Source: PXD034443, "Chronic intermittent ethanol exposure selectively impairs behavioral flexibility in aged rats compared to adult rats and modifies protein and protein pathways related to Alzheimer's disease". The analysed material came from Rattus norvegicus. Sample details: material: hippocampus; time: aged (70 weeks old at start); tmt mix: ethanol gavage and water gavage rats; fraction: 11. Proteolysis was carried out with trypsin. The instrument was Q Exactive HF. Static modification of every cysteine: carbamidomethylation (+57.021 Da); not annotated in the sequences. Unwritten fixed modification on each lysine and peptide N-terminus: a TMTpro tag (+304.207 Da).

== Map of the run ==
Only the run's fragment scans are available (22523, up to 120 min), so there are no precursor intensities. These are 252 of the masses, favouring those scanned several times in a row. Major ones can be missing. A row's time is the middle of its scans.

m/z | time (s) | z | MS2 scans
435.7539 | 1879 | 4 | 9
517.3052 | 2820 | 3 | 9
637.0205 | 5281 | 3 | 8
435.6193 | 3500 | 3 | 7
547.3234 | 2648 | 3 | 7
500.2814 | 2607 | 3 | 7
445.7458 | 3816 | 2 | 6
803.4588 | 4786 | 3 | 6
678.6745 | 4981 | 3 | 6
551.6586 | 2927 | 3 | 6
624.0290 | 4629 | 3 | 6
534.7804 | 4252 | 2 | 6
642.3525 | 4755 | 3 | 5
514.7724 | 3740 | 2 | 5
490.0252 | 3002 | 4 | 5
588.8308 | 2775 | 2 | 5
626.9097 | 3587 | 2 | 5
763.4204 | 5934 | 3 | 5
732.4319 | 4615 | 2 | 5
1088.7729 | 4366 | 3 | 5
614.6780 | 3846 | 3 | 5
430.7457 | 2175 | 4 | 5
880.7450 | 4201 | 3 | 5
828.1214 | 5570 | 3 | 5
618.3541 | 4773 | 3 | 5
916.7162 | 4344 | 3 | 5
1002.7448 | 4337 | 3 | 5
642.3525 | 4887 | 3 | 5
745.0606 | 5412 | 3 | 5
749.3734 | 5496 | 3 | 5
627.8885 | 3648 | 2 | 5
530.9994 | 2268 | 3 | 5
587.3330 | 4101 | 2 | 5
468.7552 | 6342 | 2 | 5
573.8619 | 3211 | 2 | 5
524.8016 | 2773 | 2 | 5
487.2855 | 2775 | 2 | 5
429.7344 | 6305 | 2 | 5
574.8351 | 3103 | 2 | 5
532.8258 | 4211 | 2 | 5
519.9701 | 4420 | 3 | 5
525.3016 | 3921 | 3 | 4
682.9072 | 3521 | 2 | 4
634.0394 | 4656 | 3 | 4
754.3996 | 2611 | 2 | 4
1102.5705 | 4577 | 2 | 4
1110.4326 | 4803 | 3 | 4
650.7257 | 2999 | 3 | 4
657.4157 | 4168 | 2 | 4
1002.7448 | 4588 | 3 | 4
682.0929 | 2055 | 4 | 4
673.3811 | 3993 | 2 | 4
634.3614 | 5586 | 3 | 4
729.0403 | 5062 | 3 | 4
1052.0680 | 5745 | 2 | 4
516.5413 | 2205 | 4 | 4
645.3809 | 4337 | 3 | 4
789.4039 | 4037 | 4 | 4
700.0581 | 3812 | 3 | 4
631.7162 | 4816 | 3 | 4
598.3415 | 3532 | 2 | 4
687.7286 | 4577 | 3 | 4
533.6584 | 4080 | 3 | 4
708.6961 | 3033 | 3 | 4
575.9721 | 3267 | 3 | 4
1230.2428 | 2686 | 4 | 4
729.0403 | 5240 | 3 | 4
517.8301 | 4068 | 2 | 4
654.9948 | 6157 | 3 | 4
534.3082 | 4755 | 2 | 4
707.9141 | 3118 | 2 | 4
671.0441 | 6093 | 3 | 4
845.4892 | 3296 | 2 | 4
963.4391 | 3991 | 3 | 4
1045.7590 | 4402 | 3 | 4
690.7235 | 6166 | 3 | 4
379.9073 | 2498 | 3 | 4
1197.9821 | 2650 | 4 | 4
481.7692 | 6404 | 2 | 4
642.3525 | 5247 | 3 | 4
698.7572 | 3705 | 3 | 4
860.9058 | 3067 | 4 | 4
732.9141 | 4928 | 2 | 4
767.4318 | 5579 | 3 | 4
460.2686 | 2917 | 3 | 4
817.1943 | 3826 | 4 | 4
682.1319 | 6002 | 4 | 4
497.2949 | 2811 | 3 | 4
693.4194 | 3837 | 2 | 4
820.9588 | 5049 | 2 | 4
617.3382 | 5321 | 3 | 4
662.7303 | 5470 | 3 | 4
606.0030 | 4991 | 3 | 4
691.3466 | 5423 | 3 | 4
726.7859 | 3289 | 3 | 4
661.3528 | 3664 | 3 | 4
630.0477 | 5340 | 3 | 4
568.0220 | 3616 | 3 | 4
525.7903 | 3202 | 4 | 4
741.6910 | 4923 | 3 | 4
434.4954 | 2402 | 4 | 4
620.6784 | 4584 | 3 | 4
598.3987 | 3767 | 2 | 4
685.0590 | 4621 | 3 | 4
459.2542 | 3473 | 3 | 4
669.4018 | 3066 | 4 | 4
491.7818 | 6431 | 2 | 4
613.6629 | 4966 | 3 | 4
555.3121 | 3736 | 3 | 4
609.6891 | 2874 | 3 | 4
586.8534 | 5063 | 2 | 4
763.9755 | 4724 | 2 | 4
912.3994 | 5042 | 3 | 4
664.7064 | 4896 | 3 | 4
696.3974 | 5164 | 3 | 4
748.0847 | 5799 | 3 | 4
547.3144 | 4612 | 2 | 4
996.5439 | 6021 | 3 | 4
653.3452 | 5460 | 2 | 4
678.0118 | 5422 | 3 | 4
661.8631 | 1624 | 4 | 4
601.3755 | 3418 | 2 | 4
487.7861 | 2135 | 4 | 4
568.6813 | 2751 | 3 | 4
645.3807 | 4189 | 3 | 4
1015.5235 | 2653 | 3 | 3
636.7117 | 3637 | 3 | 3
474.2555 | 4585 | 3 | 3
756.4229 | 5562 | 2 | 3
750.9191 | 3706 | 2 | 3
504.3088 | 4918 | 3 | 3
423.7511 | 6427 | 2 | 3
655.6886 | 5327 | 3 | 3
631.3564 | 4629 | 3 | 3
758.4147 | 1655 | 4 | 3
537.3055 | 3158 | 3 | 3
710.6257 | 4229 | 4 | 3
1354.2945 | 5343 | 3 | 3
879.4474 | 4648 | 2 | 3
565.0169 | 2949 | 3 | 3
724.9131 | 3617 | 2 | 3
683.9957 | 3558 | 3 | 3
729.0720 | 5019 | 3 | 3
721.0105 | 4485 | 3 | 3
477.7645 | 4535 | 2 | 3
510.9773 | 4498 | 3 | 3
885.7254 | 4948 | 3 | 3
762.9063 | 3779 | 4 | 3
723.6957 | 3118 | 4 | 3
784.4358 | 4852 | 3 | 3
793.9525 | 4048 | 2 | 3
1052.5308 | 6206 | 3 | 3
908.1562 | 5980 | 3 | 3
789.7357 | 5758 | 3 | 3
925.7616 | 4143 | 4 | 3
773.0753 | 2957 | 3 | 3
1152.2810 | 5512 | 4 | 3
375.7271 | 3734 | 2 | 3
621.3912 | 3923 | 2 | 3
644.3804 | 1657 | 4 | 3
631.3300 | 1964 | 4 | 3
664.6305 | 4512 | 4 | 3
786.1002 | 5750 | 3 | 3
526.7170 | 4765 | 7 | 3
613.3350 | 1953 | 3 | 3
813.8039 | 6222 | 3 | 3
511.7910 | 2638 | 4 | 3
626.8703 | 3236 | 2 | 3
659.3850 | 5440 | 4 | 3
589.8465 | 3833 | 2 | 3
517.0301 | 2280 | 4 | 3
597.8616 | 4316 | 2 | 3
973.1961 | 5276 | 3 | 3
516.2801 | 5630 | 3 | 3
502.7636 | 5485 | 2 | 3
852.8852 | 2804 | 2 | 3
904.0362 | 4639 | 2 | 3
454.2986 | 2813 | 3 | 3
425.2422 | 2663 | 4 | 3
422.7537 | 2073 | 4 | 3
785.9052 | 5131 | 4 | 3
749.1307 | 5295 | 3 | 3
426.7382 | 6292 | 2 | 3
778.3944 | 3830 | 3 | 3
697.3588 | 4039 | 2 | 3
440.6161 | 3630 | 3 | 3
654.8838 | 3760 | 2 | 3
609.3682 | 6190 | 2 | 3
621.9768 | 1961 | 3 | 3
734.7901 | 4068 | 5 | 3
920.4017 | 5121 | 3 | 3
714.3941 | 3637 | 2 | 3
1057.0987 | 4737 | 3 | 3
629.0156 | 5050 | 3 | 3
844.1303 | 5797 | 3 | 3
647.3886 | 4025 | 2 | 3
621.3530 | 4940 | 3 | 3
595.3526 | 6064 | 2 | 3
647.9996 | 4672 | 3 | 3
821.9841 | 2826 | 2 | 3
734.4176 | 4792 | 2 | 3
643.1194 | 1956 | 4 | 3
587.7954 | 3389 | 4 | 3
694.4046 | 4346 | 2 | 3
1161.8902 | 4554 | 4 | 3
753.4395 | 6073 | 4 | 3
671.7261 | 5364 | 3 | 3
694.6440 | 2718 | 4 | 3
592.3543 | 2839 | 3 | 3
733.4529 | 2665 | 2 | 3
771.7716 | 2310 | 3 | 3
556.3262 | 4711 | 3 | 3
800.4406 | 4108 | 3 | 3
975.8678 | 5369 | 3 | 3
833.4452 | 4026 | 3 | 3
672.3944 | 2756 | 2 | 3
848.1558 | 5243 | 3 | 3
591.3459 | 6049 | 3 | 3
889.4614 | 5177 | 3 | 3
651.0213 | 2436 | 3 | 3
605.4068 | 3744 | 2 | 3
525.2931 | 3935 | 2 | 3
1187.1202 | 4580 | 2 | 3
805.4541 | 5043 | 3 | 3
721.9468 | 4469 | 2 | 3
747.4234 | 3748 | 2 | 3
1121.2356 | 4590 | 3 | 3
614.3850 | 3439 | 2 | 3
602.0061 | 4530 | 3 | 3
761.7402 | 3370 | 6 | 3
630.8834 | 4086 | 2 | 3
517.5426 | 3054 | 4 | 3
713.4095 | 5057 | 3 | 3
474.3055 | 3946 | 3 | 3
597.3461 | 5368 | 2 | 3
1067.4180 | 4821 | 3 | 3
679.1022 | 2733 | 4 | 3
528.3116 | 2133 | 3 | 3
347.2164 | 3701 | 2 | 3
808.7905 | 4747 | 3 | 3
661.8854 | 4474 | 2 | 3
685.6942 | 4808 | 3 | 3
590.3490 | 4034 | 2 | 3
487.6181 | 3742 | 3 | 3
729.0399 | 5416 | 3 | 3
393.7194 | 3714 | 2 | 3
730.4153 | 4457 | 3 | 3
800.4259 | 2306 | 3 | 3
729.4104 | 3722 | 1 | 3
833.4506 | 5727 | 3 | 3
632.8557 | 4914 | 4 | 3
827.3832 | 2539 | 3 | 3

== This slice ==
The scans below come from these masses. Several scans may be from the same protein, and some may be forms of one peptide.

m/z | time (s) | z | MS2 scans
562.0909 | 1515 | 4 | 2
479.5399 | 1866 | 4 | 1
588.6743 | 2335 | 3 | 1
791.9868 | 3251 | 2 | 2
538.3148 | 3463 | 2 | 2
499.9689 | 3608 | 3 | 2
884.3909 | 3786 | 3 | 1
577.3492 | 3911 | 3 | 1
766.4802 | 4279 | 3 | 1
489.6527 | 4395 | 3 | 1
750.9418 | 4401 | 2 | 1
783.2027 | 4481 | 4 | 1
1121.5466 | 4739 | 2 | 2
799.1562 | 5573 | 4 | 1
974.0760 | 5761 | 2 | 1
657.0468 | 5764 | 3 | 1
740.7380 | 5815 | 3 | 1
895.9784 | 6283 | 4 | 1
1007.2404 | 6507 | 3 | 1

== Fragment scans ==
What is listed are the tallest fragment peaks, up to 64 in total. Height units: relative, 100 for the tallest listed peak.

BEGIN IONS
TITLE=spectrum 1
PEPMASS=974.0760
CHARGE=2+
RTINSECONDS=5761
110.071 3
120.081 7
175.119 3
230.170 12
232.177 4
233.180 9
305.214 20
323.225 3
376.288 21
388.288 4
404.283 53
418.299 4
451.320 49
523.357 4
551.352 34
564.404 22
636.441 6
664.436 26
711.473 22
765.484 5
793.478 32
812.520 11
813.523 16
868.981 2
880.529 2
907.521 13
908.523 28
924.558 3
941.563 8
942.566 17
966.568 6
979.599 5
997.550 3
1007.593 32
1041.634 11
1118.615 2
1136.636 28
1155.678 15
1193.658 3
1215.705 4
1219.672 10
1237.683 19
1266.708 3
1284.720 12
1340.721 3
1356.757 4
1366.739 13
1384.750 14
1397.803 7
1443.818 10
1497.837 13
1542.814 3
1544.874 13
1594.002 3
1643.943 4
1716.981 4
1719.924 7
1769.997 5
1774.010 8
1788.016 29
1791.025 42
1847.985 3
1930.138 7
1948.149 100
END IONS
Peak labels: 451.320 is y1, 564.404 is y2, 711.473 is y3, 812.520 is y4, 941.563 is y5, 404.283 is b1, 551.352 is b2, 664.436 is b3, 793.478 is b4, 907.521 is b5, 1118.615 is b7-NH3, 376.288 is a1, 523.357 is a2, 636.441 is a3, 765.484 is a4, 120.081 is Imm-F, 305.214 is whole tag
Putative peptide: VFLENVETFIK (very strong)

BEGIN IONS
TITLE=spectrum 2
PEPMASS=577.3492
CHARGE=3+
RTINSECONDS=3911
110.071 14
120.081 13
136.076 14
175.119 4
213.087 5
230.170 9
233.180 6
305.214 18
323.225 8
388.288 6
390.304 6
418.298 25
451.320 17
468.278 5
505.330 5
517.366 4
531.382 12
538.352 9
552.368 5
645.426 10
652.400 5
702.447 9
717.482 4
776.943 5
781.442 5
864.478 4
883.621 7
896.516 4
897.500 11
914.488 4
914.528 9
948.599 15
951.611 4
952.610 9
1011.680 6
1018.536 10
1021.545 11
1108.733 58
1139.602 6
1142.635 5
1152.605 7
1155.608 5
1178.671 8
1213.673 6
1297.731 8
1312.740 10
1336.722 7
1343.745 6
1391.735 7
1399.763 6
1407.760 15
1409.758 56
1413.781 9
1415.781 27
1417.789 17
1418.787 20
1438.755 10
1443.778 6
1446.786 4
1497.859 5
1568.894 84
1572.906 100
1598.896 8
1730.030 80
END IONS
Peak labels: 451.320 is y1, 552.368 is y2, 914.488 is y5, 1213.673 is y8, 1312.740 is y9, 418.298 is b1, 517.366 is b2, 717.482 is b4, 1178.671 is b8, 390.304 is a1, 1730.030 is prec, 305.214 is whole tag
Putative peptide: IVTVVPQDTK plus a sodium ion in place of a proton (+21.982 Da), site not determined (weak)

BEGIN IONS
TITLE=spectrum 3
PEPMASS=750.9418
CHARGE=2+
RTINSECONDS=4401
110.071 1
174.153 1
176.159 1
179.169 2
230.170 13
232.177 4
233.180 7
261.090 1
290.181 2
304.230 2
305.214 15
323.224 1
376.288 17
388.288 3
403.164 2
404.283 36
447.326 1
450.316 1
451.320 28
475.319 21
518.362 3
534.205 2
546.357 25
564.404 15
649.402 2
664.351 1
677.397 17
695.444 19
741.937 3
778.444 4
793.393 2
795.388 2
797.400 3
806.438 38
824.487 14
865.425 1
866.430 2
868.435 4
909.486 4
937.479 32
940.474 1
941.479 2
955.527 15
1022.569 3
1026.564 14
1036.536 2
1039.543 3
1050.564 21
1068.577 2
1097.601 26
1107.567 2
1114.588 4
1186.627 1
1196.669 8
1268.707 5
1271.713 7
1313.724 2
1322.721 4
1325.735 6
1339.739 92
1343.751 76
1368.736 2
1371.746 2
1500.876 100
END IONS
Peak labels: 451.320 is y1, 564.404 is y2, 695.444 is y3, 824.487 is y4, 955.527 is y5, 1026.564 is y6, 1097.601 is y7, 404.283 is b1, 475.319 is b2, 546.357 is b3, 677.397 is b4, 806.438 is b5, 937.479 is b6, 1050.564 is b7, 376.288 is a1, 447.326 is a2, 518.362 is a3, 649.402 is a4, 778.444 is a5, 909.486 is a6, 1022.569 is a7, 741.937 is prec-H2O 2+, 1500.876 is prec, 261.090 is internal ME, 403.164 is internal AAME, 305.214 is whole tag
Putative peptide: VAAMEMLK (very strong)

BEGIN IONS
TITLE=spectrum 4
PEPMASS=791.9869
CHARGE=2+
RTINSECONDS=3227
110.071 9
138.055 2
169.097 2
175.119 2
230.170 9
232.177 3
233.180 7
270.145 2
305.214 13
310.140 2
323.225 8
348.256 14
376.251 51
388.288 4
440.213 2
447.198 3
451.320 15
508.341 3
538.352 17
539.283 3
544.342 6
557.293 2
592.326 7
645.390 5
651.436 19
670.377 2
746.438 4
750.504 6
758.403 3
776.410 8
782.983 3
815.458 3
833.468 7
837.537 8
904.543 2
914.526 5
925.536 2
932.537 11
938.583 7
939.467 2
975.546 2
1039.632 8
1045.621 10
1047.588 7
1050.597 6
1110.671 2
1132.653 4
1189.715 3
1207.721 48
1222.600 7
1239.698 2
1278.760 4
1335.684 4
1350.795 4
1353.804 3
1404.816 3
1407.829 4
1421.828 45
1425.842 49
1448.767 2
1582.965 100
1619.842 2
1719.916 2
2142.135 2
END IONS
Peak labels: 451.320 is y1, 538.352 is y2, 651.436 is y3, 750.504 is y4, 837.537 is y5, 938.583 is y6, 1039.632 is y7, 1110.671 is y8, 1207.721 is y9, 376.251 is b1, 544.342 is b3, 645.390 is b4, 746.438 is b5, 833.468 is b6, 932.537 is b7, 1045.621 is b8, 1132.653 is b9, 1189.715 is y9-H2O, 815.458 is b6-H2O, 914.526 is b7-H2O, 348.256 is a1, 904.543 is a7, 782.983 is prec-H2O 2+, 1582.965 is prec, 169.097 is internal PA, 270.145 is internal PAT, 557.293 is internal PATTSV, 305.214 is whole tag
Putative peptide: APATTSVLSK (very strong)

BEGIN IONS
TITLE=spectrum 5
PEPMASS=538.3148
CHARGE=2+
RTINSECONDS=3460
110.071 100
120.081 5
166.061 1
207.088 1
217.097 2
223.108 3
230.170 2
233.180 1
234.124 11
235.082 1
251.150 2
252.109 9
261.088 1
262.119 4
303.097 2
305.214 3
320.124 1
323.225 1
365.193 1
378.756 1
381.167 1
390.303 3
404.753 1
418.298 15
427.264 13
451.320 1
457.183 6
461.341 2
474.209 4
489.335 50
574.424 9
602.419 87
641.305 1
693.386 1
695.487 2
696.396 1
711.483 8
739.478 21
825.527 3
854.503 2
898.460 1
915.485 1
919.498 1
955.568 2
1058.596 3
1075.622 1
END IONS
Peak labels: 223.108 is y2, 474.209 is y4, 418.298 is b1, 489.335 is b2, 602.419 is b3, 739.478 is b4, 427.264 is b5 2+, 320.124 is y3-NH3, 457.183 is y4-NH3, 641.305 is y6-NH3, 390.303 is a1, 461.341 is a2, 574.424 is a3, 711.483 is a4, 1075.622 is prec, 234.124 is internal NF-CO, 251.150 is internal LH, 252.109 is internal HN, 262.119 is internal NF, 365.193 is internal LHN, 110.071 is Imm-H, 120.081 is Imm-F, 305.214 is whole tag
Putative peptide: LALHNFG (very strong)

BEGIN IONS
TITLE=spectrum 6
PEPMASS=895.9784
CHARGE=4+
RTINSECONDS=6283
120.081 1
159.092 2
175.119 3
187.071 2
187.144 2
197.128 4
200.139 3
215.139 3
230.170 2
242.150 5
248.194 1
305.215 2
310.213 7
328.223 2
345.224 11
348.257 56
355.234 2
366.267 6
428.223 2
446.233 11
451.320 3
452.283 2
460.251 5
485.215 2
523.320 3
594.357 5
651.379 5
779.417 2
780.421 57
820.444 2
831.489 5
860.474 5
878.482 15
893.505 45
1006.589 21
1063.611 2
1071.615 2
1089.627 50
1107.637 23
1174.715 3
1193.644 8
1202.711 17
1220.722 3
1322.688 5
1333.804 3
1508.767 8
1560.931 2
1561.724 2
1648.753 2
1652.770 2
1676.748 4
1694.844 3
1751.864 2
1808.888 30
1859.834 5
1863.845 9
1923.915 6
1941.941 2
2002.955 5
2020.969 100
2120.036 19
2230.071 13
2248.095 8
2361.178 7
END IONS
Peak labels: 175.119 is y1, 345.224 is y3, 460.251 is y4, 1193.644 is y8, 1322.688 is y9, 1508.767 is y10, 1694.844 is y11, 1751.864 is y12, 1808.888 is y13, 1923.915 is y14, 2020.969 is y15, 2120.036 is y16, 2248.095 is y17, 2361.178 is y18, 452.283 is b1, 523.320 is b2, 594.357 is b3, 651.379 is b4, 780.421 is b5, 893.505 is b6, 1006.589 is b7, 1107.637 is b8, 1220.722 is b9, 1333.804 is b10, 1560.931 is b12, 2002.955 is y15-H2O, 2230.071 is y17-H2O, 1089.627 is b8-H2O, 1202.711 is b9-H2O, 187.071 is internal GE, 187.144 is internal LT-CO, 197.128 is internal VP, 215.139 is internal LT, 242.150 is internal LQ, 310.213 is internal LLT-H2O, 328.223 is internal LLT, 355.234 is internal LLQ, 120.081 is Imm-F, 159.092 is Imm-W, 305.215 is whole tag
Putative peptide: FAAGELLTLLQVPDGGWWEGEKDDGLR (very strong)

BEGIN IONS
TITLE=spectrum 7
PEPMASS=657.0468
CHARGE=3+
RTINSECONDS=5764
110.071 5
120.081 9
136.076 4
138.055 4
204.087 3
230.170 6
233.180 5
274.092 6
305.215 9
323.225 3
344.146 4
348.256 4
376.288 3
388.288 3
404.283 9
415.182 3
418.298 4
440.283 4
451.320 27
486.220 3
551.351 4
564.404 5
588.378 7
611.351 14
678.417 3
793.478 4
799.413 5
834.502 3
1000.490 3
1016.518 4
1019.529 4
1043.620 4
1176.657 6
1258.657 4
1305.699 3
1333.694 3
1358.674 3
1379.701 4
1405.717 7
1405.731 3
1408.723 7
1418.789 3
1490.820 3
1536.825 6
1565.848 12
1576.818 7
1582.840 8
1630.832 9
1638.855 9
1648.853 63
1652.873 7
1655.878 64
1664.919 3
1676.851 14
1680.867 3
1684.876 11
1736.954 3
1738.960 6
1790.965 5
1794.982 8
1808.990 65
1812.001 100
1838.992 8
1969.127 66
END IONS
Peak labels: 451.320 is y1, 564.404 is y2, 1176.657 is y7, 1305.699 is y8, 1418.789 is y9, 1565.848 is y10, 404.283 is b1, 551.351 is b2, 793.478 is b4, 1258.657 is b8, 1405.731 is b9, 376.288 is a1, 1969.127 is prec, 120.081 is Imm-F, 305.215 is whole tag
Putative peptide: VFLENVETFIK + a sodium ion in place of a proton (+21.982 Da) (site open) (weak)

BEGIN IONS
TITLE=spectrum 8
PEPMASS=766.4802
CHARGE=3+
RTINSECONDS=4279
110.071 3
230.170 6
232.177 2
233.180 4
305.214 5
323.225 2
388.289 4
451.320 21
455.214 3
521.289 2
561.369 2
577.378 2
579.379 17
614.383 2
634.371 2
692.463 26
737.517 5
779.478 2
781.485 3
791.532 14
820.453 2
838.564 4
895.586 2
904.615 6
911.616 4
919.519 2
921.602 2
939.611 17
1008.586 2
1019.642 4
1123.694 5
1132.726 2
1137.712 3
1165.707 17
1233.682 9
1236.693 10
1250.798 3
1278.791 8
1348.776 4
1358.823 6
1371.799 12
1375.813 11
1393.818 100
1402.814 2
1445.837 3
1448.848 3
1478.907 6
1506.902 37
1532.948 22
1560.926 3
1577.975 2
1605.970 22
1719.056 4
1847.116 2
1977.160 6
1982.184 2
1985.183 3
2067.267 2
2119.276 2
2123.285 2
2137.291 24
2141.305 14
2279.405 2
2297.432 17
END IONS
Peak labels: 451.320 is y1, 579.379 is y2, 692.463 is y3, 791.532 is y4, 904.615 is y5, 1019.642 is y6, 1132.726 is y7, 1358.823 is y9, 1560.926 is y11, 737.517 is b1, 838.564 is b2, 939.611 is b3, 1165.707 is b5, 1278.791 is b6, 1393.818 is b7, 1506.902 is b8, 1605.970 is b9, 1719.056 is b10, 1847.116 is b11, 561.369 is y2-H2O, 921.602 is b3-H2O, 1375.813 is b7-H2O, 911.616 is a3, 1137.712 is a5, 1250.798 is a6, 1478.907 is a8, 1577.975 is a9, 2297.432 is prec, 455.214 is internal PELD, 305.214 is whole tag
Putative peptide: KTTPELDIVLQK (very strong)

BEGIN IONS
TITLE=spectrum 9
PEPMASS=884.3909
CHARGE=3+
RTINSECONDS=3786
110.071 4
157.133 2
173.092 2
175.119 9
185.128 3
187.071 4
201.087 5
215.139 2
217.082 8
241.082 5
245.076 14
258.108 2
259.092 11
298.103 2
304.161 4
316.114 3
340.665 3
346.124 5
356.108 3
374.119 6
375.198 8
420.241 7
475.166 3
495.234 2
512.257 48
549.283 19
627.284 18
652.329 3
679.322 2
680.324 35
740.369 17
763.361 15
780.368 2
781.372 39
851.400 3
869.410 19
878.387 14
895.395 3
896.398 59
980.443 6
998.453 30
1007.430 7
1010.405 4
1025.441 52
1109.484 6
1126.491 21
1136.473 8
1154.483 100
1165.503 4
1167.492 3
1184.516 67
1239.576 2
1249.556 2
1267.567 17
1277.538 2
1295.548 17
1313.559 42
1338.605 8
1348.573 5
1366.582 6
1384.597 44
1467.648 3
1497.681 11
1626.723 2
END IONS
Peak labels: 175.119 is y1, 304.161 is y2, 375.198 is y3, 512.257 is y4, 627.284 is y5, 740.369 is y6, 869.410 is y7, 998.453 is y8, 1184.516 is y10, 1313.559 is y11, 1384.597 is y12, 1497.681 is y13, 1626.723 is y14, 878.387 is y15 2+, 420.241 is b1, 549.283 is b2, 680.324 is b3, 781.372 is b4, 896.398 is b5, 1025.441 is b6, 1154.483 is b7, 1267.567 is b8, 1338.605 is b9, 1467.648 is b10, 495.234 is y4-NH3, 851.400 is y7-H2O, 980.443 is y8-H2O, 1109.484 is y9-H2O, 1167.492 is y10-NH3, 1295.548 is y11-H2O, 1366.582 is y12-H2O, 763.361 is b4-H2O, 1007.430 is b6-H2O, 1136.473 is b7-H2O, 1249.556 is b8-H2O, 1165.503 is b18-H2O 2+, 652.329 is a3, 1126.491 is a7, 1239.576 is a8, 157.133 is internal LA-CO, 173.092 is internal AE-CO, 185.128 is internal LA, 187.071 is internal EG, 201.087 is internal AE, 217.082 is internal TD, 241.082 is internal EE-H2O, 245.076 is internal DE, 258.108 is internal AEG, 259.092 is internal EE, 298.103 is internal EGE-H2O, 316.114 is internal EGE, 346.124 is internal TDE, 356.108 is internal DEE-H2O, 374.119 is internal DEE, 475.166 is internal TDEE, 110.071 is Imm-H
Putative peptide: DEMTDEELAEGEEEIDHAER (very strong)

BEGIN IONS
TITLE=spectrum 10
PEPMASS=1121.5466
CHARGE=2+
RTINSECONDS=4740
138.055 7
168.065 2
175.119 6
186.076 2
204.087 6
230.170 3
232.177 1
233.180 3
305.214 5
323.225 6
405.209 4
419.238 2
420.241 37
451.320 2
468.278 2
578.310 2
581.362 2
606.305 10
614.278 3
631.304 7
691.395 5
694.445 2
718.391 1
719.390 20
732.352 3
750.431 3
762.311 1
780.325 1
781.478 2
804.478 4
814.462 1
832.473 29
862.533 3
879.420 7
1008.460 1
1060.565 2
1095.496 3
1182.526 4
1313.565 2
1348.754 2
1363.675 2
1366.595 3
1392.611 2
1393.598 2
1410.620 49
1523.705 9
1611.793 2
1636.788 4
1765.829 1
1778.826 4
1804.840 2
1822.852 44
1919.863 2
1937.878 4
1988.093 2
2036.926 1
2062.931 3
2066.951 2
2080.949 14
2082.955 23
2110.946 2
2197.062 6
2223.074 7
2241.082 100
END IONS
Peak labels: 175.119 is y1, 405.209 is y3, 631.304 is y5, 732.352 is y6, 879.420 is y7, 1008.460 is y8, 1095.496 is y9, 1182.526 is y10, 1313.565 is y11, 1410.620 is y12, 1523.705 is y13, 1636.788 is y14, 1765.829 is y15, 1822.852 is y16, 420.241 is b1, 606.305 is b3, 719.390 is b4, 832.473 is b5, 1060.565 is b7, 1363.675 is b10, 1611.793 is b12, 614.278 is y5-NH3, 1392.611 is y12-H2O, 1393.598 is y12-NH3, 1804.840 is y16-H2O, 814.462 is b5-H2O, 578.310 is a3, 691.395 is a4, 804.478 is a5, 305.214 is whole tag
Putative peptide: N[Deamidated]GEIIPMSSEFTPETER (very strong)

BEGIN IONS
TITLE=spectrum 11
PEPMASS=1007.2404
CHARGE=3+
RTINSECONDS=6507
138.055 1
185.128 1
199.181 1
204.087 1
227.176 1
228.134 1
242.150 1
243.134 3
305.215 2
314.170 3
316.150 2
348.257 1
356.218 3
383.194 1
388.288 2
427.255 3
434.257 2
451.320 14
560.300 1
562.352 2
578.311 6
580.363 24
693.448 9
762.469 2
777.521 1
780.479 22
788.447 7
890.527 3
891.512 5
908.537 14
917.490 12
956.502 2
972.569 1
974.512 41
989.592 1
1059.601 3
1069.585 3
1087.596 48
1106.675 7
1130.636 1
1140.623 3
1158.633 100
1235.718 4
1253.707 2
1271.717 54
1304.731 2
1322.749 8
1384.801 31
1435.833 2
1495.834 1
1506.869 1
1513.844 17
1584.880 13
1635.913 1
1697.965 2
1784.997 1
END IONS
Peak labels: 451.320 is y1, 580.363 is y2, 693.448 is y3, 780.479 is y4, 908.537 is y5, 1106.675 is y7, 1235.718 is y8, 1322.749 is y9, 1435.833 is y10, 1506.869 is y11, 1635.913 is y12, 434.257 is b1, 578.311 is b3, 788.447 is b5, 917.490 is b6, 974.512 is b7, 1087.596 is b8, 1158.633 is b9, 1271.717 is b10, 1384.801 is b11, 1513.844 is b12, 1584.880 is b13, 1697.965 is b14, 1784.997 is b15, 562.352 is y2-H2O, 762.469 is y4-H2O, 890.527 is y5-H2O, 891.512 is y5-NH3, 989.592 is y6-H2O, 1304.731 is y9-H2O, 560.300 is b3-H2O, 956.502 is b7-H2O, 1069.585 is b8-H2O, 1140.623 is b9-H2O, 1253.707 is b10-H2O, 1495.834 is b12-H2O, 1059.601 is a8, 1130.636 is a9, 185.128 is internal LA, 199.181 is internal LL-CO, 227.176 is internal LL, 228.134 is internal VQ, 242.150 is internal GLA, 243.134 is internal LE, 314.170 is internal LEA, 316.150 is internal SEV, 356.218 is internal LLE, 427.255 is internal ALLE, 305.215 is whole tag
Putative peptide: EGSPLEGLALLEALSEVVQSIEK (very strong)

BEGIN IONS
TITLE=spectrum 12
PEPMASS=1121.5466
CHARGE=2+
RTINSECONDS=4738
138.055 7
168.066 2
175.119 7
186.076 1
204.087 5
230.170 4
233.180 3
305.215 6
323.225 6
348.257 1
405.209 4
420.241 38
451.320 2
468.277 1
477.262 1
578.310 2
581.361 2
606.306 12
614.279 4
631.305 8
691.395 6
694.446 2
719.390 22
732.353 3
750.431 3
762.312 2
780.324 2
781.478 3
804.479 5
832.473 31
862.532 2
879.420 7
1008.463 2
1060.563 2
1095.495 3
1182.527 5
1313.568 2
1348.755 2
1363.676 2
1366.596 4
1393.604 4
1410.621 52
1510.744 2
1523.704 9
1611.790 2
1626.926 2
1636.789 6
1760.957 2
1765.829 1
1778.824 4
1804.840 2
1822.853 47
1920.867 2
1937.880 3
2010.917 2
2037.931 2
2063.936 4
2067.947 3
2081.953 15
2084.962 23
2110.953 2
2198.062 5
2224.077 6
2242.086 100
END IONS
Same precursor as scan 10 and at about the same time. Shared peaks include scan 10's y9, y10, y11, y12, y13, y14, y15 and y16.
Peak labels: 175.119 is y1, 405.209 is y3, 631.305 is y5, 732.353 is y6, 879.420 is y7, 1008.463 is y8, 1095.495 is y9, 1182.527 is y10, 1313.568 is y11, 1410.621 is y12, 1523.704 is y13, 1636.789 is y14, 1765.829 is y15, 1822.853 is y16, 420.241 is b1, 477.262 is b2, 606.306 is b3, 719.390 is b4, 832.473 is b5, 1060.563 is b7, 1363.676 is b10, 1510.744 is b11, 1611.790 is b12, 614.279 is y5-NH3, 1393.604 is y12-NH3, 1804.840 is y16-H2O, 578.310 is a3, 691.395 is a4, 804.479 is a5, 2242.086 is prec, 305.215 is whole tag
Putative peptide: N[Deamidated]GEIIPMSSEFTPETER (very strong)

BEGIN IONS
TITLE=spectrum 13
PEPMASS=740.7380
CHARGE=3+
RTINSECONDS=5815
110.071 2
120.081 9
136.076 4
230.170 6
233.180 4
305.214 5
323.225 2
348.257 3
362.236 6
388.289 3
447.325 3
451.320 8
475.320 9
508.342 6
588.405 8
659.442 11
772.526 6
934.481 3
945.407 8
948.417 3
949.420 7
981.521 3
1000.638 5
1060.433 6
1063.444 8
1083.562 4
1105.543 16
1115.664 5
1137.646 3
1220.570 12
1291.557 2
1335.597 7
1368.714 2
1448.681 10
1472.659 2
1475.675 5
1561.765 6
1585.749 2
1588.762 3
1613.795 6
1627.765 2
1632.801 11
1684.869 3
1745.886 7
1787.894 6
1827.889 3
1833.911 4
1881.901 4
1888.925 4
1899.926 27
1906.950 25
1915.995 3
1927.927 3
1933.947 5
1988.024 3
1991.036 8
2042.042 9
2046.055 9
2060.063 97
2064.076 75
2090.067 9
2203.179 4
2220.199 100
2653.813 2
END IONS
Peak labels: 451.320 is y1, 508.342 is y2, 1083.562 is y7, 1220.570 is y8, 1335.597 is y9, 1448.681 is y10, 1561.765 is y11, 1632.801 is y12, 1745.886 is y13, 362.236 is b1, 475.320 is b2, 588.405 is b3, 659.442 is b4, 772.526 is b5, 1000.638 is b7, 1137.646 is b8, 1368.714 is b10, 1613.795 is b12, 447.325 is a2, 2220.199 is prec, 305.214 is whole tag
Putative peptide: GIIAILDDACMNVGK and a sodium ion in place of a proton (+21.982 Da), position not fixed by the fragments (strong)

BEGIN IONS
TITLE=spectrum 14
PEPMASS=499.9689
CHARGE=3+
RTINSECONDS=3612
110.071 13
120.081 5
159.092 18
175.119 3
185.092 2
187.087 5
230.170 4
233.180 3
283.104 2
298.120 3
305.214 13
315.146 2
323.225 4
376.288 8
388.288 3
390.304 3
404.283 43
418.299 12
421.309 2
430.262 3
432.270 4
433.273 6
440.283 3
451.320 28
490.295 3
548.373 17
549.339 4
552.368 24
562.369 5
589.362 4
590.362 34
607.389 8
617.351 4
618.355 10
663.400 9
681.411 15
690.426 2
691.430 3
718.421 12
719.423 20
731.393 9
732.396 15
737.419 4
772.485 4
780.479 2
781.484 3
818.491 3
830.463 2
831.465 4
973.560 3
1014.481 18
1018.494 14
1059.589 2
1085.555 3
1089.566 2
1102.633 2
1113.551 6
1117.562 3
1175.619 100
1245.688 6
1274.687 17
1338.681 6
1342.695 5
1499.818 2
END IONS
Peak labels: 451.320 is y1, 552.368 is y2, 681.411 is y3, 780.479 is y4, 404.283 is b1, 590.362 is b2, 718.421 is b3, 663.400 is y3-H2O, 376.288 is a1, 562.369 is a2, 690.426 is a3, 159.092 is Imm-W, 305.214 is whole tag
Putative peptide: VWQVETK (very strong)

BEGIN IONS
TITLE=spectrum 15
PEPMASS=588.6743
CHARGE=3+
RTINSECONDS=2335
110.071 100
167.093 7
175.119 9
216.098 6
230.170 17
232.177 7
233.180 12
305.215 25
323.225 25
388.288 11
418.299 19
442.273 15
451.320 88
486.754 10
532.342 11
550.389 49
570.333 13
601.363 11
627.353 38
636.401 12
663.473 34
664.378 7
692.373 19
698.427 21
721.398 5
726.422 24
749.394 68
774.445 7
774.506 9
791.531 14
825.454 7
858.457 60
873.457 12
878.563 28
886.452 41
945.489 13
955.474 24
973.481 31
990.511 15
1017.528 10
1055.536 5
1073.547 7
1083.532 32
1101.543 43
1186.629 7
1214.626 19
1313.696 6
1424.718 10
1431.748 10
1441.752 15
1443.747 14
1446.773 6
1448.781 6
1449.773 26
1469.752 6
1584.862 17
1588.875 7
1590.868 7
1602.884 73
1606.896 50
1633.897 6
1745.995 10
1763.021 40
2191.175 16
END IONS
Peak labels: 451.320 is y1, 550.389 is y2, 663.473 is y3, 791.531 is y4, 878.563 is y5, 418.299 is b1, 532.342 is b2, 692.373 is b3, 749.394 is b4, 886.452 is b5, 973.481 is b6, 1101.543 is b7, 1214.626 is b8, 1313.696 is b9, 774.506 is y4-NH3, 955.474 is b6-H2O, 1083.532 is b7-H2O, 664.378 is a3, 721.398 is a4, 858.457 is a5, 945.489 is a6, 1073.547 is a7, 1186.629 is a8, 216.098 is internal SQ, 110.071 is Imm-H, 305.215 is whole tag
Putative peptide: LNCGHSQLVK (very strong)

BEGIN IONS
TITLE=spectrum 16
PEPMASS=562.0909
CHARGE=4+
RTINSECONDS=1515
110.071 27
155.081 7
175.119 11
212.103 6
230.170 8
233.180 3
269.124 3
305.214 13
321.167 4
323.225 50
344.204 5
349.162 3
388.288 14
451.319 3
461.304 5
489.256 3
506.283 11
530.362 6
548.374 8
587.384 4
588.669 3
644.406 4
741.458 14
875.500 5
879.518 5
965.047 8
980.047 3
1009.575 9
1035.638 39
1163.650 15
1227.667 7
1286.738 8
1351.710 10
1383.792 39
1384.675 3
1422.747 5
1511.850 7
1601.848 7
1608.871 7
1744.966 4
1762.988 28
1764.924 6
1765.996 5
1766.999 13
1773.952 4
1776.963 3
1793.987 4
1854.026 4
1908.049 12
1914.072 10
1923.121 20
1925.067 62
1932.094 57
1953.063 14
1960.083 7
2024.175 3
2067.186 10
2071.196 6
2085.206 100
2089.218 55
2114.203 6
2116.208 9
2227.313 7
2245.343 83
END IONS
Peak labels: no ion series assigned
Putative peptide: none found

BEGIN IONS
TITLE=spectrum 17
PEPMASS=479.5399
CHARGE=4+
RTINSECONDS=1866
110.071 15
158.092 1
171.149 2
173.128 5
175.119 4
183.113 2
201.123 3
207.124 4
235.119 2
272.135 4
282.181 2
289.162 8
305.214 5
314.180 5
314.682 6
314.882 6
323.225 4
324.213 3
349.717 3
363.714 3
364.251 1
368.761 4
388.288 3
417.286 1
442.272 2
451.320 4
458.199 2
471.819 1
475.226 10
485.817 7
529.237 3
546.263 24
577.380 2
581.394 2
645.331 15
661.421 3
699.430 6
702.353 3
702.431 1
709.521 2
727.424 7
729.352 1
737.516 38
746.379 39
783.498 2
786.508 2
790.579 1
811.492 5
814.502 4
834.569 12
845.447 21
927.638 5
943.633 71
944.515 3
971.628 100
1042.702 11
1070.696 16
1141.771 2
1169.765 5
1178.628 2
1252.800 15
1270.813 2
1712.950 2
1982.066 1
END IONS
Peak labels: 175.119 is y1, 289.162 is y2, 475.226 is y4, 546.263 is y5, 645.331 is y6, 746.379 is y7, 845.447 is y8, 944.515 is y9, 1178.628 is y11, 737.516 is b1, 834.569 is b2, 971.628 is b3, 1070.696 is b4, 1169.765 is b5, 1270.813 is b6, 158.092 is y1-NH3, 272.135 is y2-NH3, 458.199 is y4-NH3, 529.237 is y5-NH3, 729.352 is y7-NH3, 1252.800 is b6-H2O, 709.521 is a1, 943.633 is a3, 1042.702 is a4, 1141.771 is a5, 173.128 is internal VT-CO, 183.113 is internal VT-H2O, 201.123 is internal VT, 207.124 is internal PH-CO, 235.119 is internal PH, 110.071 is Imm-H, 305.214 is whole tag
Putative peptide: KPHVVTVAGENR (very strong)

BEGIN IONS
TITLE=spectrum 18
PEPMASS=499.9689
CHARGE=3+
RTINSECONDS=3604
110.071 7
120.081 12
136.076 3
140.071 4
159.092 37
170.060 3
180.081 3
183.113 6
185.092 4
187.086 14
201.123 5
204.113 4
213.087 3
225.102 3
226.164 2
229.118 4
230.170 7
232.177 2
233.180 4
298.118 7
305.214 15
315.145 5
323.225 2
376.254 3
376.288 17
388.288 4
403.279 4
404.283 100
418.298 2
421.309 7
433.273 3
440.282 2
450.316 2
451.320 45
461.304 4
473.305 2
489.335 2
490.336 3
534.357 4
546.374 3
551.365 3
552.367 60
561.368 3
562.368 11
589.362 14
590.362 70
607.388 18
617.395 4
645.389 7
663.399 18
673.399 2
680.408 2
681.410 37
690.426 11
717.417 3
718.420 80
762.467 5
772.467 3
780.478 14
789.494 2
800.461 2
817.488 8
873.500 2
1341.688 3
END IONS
The same precursor as scan 14 and at about the same time. Recurring here: that scan's b1, b2, b3, y1, y2, y3 and y4.
Peak labels: 451.320 is y1, 226.164 is y1 2+, 552.367 is y2, 681.410 is y3, 780.478 is y4, 404.283 is b1, 590.362 is b2, 718.420 is b3, 817.488 is b4, 534.357 is y2-H2O, 663.399 is y3-H2O, 762.467 is y4-H2O, 800.461 is b4-NH3, 376.288 is a1, 562.368 is a2, 690.426 is a3, 789.494 is a4, 201.123 is internal VE-CO, 229.118 is internal VE, 315.145 is internal WQ, 159.092 is Imm-W, 305.214 is whole tag
Putative peptide: VWQVETK (very strong)

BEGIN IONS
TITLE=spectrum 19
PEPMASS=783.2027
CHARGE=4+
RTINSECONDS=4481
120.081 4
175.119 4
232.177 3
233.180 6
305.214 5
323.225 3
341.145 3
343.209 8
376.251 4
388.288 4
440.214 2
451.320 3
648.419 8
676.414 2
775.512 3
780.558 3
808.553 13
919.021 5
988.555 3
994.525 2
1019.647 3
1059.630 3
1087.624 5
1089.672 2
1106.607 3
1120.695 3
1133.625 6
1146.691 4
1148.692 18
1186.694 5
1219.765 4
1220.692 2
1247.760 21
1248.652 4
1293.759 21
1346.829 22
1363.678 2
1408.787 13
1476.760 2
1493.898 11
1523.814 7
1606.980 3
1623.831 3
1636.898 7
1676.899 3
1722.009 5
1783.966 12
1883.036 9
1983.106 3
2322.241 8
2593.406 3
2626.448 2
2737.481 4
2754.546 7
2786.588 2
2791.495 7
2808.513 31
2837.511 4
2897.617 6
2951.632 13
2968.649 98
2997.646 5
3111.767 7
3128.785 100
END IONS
Peak labels: 175.119 is y1, 343.209 is y3, 775.512 is y4, 1089.672 is y7, 1146.691 is y8, 1293.759 is y9, 1408.787 is y10, 1523.814 is y11, 1636.898 is y12, 1783.966 is y13, 1883.036 is y14, 2322.241 is y18, 2754.546 is y19, 376.251 is b1, 808.553 is b2, 1019.647 is b4, 1148.692 is b5, 1247.760 is b6, 1346.829 is b7, 1493.898 is b8, 1606.980 is b9, 1722.009 is b10, 919.021 is b11 2+, 780.558 is a2, 1120.695 is a5, 1219.765 is a6, 341.145 is internal PNE, 440.214 is internal PNEV, 120.081 is Imm-F, 305.214 is whole tag
Putative peptide: AKPNEVVFLDDFGSNLKPAR (very strong)

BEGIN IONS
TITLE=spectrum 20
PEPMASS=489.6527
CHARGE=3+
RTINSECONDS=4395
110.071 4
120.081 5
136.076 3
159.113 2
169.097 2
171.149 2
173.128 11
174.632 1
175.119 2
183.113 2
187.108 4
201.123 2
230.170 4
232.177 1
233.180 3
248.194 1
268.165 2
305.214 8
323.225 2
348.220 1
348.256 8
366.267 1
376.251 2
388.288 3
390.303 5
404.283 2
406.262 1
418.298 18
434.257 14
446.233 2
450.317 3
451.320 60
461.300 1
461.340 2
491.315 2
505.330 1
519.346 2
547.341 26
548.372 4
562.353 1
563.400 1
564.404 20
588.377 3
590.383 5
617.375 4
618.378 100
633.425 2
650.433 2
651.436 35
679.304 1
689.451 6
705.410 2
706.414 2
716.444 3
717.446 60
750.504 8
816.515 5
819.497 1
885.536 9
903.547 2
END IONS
Peak labels: 451.320 is y1, 564.404 is y2, 651.436 is y3, 750.504 is y4, 434.257 is b1, 547.341 is b2, 618.378 is b3, 717.446 is b4, 816.515 is b5, 903.547 is b6, 633.425 is y3-H2O, 885.536 is b6-H2O, 406.262 is a1, 519.346 is a2, 590.383 is a3, 689.451 is a4, 159.113 is internal VS-CO, 169.097 is internal VS-H2O, 173.128 is internal SL-CO, 183.113 is internal SL-H2O, 187.108 is internal VS, 201.123 is internal SL, 305.214 is whole tag
Putative peptide: ELAVVSLK (very strong)

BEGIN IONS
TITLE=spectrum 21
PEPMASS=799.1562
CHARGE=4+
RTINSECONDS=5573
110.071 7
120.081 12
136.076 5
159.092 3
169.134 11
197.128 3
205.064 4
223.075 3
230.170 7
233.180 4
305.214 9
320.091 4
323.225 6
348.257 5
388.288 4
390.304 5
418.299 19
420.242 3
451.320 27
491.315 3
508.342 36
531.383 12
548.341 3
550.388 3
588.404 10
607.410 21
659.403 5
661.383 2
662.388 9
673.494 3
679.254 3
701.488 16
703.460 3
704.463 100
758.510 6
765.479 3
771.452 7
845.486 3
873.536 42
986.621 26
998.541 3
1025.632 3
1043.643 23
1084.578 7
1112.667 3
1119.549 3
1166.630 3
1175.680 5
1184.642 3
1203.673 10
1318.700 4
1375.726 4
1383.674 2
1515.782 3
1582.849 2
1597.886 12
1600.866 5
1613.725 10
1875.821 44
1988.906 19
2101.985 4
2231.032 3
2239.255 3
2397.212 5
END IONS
Peak labels: 451.320 is y1, 550.388 is y2, 607.410 is y3, 1383.674 is b9, 1613.725 is b11, 1875.821 is b13, 1988.906 is b14, 2101.985 is b15, 2231.032 is b16, 703.460 is y4-NH3, 120.081 is Imm-F, 305.214 is whole tag
Putative peptide: TSFDDRLEDDDFDLIEENLGVK (strong)

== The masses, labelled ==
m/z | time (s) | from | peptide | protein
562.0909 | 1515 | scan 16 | no label | -
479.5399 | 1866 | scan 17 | KPHVVTVAGENR | Supt6h
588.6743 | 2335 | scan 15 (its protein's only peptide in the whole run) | LNCGHSQLVK | Znfx1 (rests on one peptide)
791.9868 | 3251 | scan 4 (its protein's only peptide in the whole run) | APATTSVLSK | Mrtfa (rests on one peptide)
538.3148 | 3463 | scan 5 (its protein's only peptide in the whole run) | LALHNFG | Nutf2 (rests on one peptide)
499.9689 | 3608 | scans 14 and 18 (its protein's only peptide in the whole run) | VWQVETK | Aamp (rests on one peptide)
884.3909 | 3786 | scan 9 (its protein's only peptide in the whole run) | DEMTDEELAEGEEEIDHAER | Atp2b3 (rests on one peptide)
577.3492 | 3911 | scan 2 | IVTVVPQDTK and a sodium ion in place of a proton (+21.982 Da), position not fixed by the fragments (only a guess) | Elp1, if the peptide is right
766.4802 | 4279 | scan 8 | KTTPELDIVLQK | Elp1
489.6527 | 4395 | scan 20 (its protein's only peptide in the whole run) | ELAVVSLK | Kptn (rests on one peptide)
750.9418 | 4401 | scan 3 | VAAMEMLK | Myo1d
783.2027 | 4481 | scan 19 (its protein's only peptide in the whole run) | AKPNEVVFLDDFGSNLKPAR | Ephx2 (rests on one peptide)
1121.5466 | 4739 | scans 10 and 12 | N[Deamidated]GEIIPMSSEFTPETER | Ppm1h
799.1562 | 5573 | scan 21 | TSFDDRLEDDDFDLIEENLGVK | Supt6h
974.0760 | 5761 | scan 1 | VFLENVETFIK | Elp1
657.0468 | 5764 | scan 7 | VFLENVETFIK and a sodium ion in place of a proton (+21.982 Da), position not fixed by the fragments (only a guess) | Elp1, if the peptide is right
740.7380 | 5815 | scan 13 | GIIAILDDACMNVGK with a sodium ion in place of a proton (+21.982 Da); the site is not settled | Myo1d
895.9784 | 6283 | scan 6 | FAAGELLTLLQVPDGGWWEGEKDDGLR | Gas7
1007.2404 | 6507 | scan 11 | EGSPLEGLALLEALSEVVQSIEK | Elp1

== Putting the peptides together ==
- Scans 1, 8 and 11: 3 peptides of Elongator complex protein 1 (Elp1, Q8VHU4). These scans cover residues 761-771, 845-856 and 1208-1230 of its 1331 residues. Scans 2 and 7 may belong here too.
- Scans 3 and 13: 2 peptides of Unconventional myosin-Id (Myo1d, Q63357). These scans cover residues 451-465 and 804-811 of its 1006 residues.
- Scans 17 and 21: 2 peptides of SPT6 homolog, histone chaperone and transcription elongation factor (Supt6h, F1LR36). These scans cover residues 90-111 and 844-855 of its 1726 residues.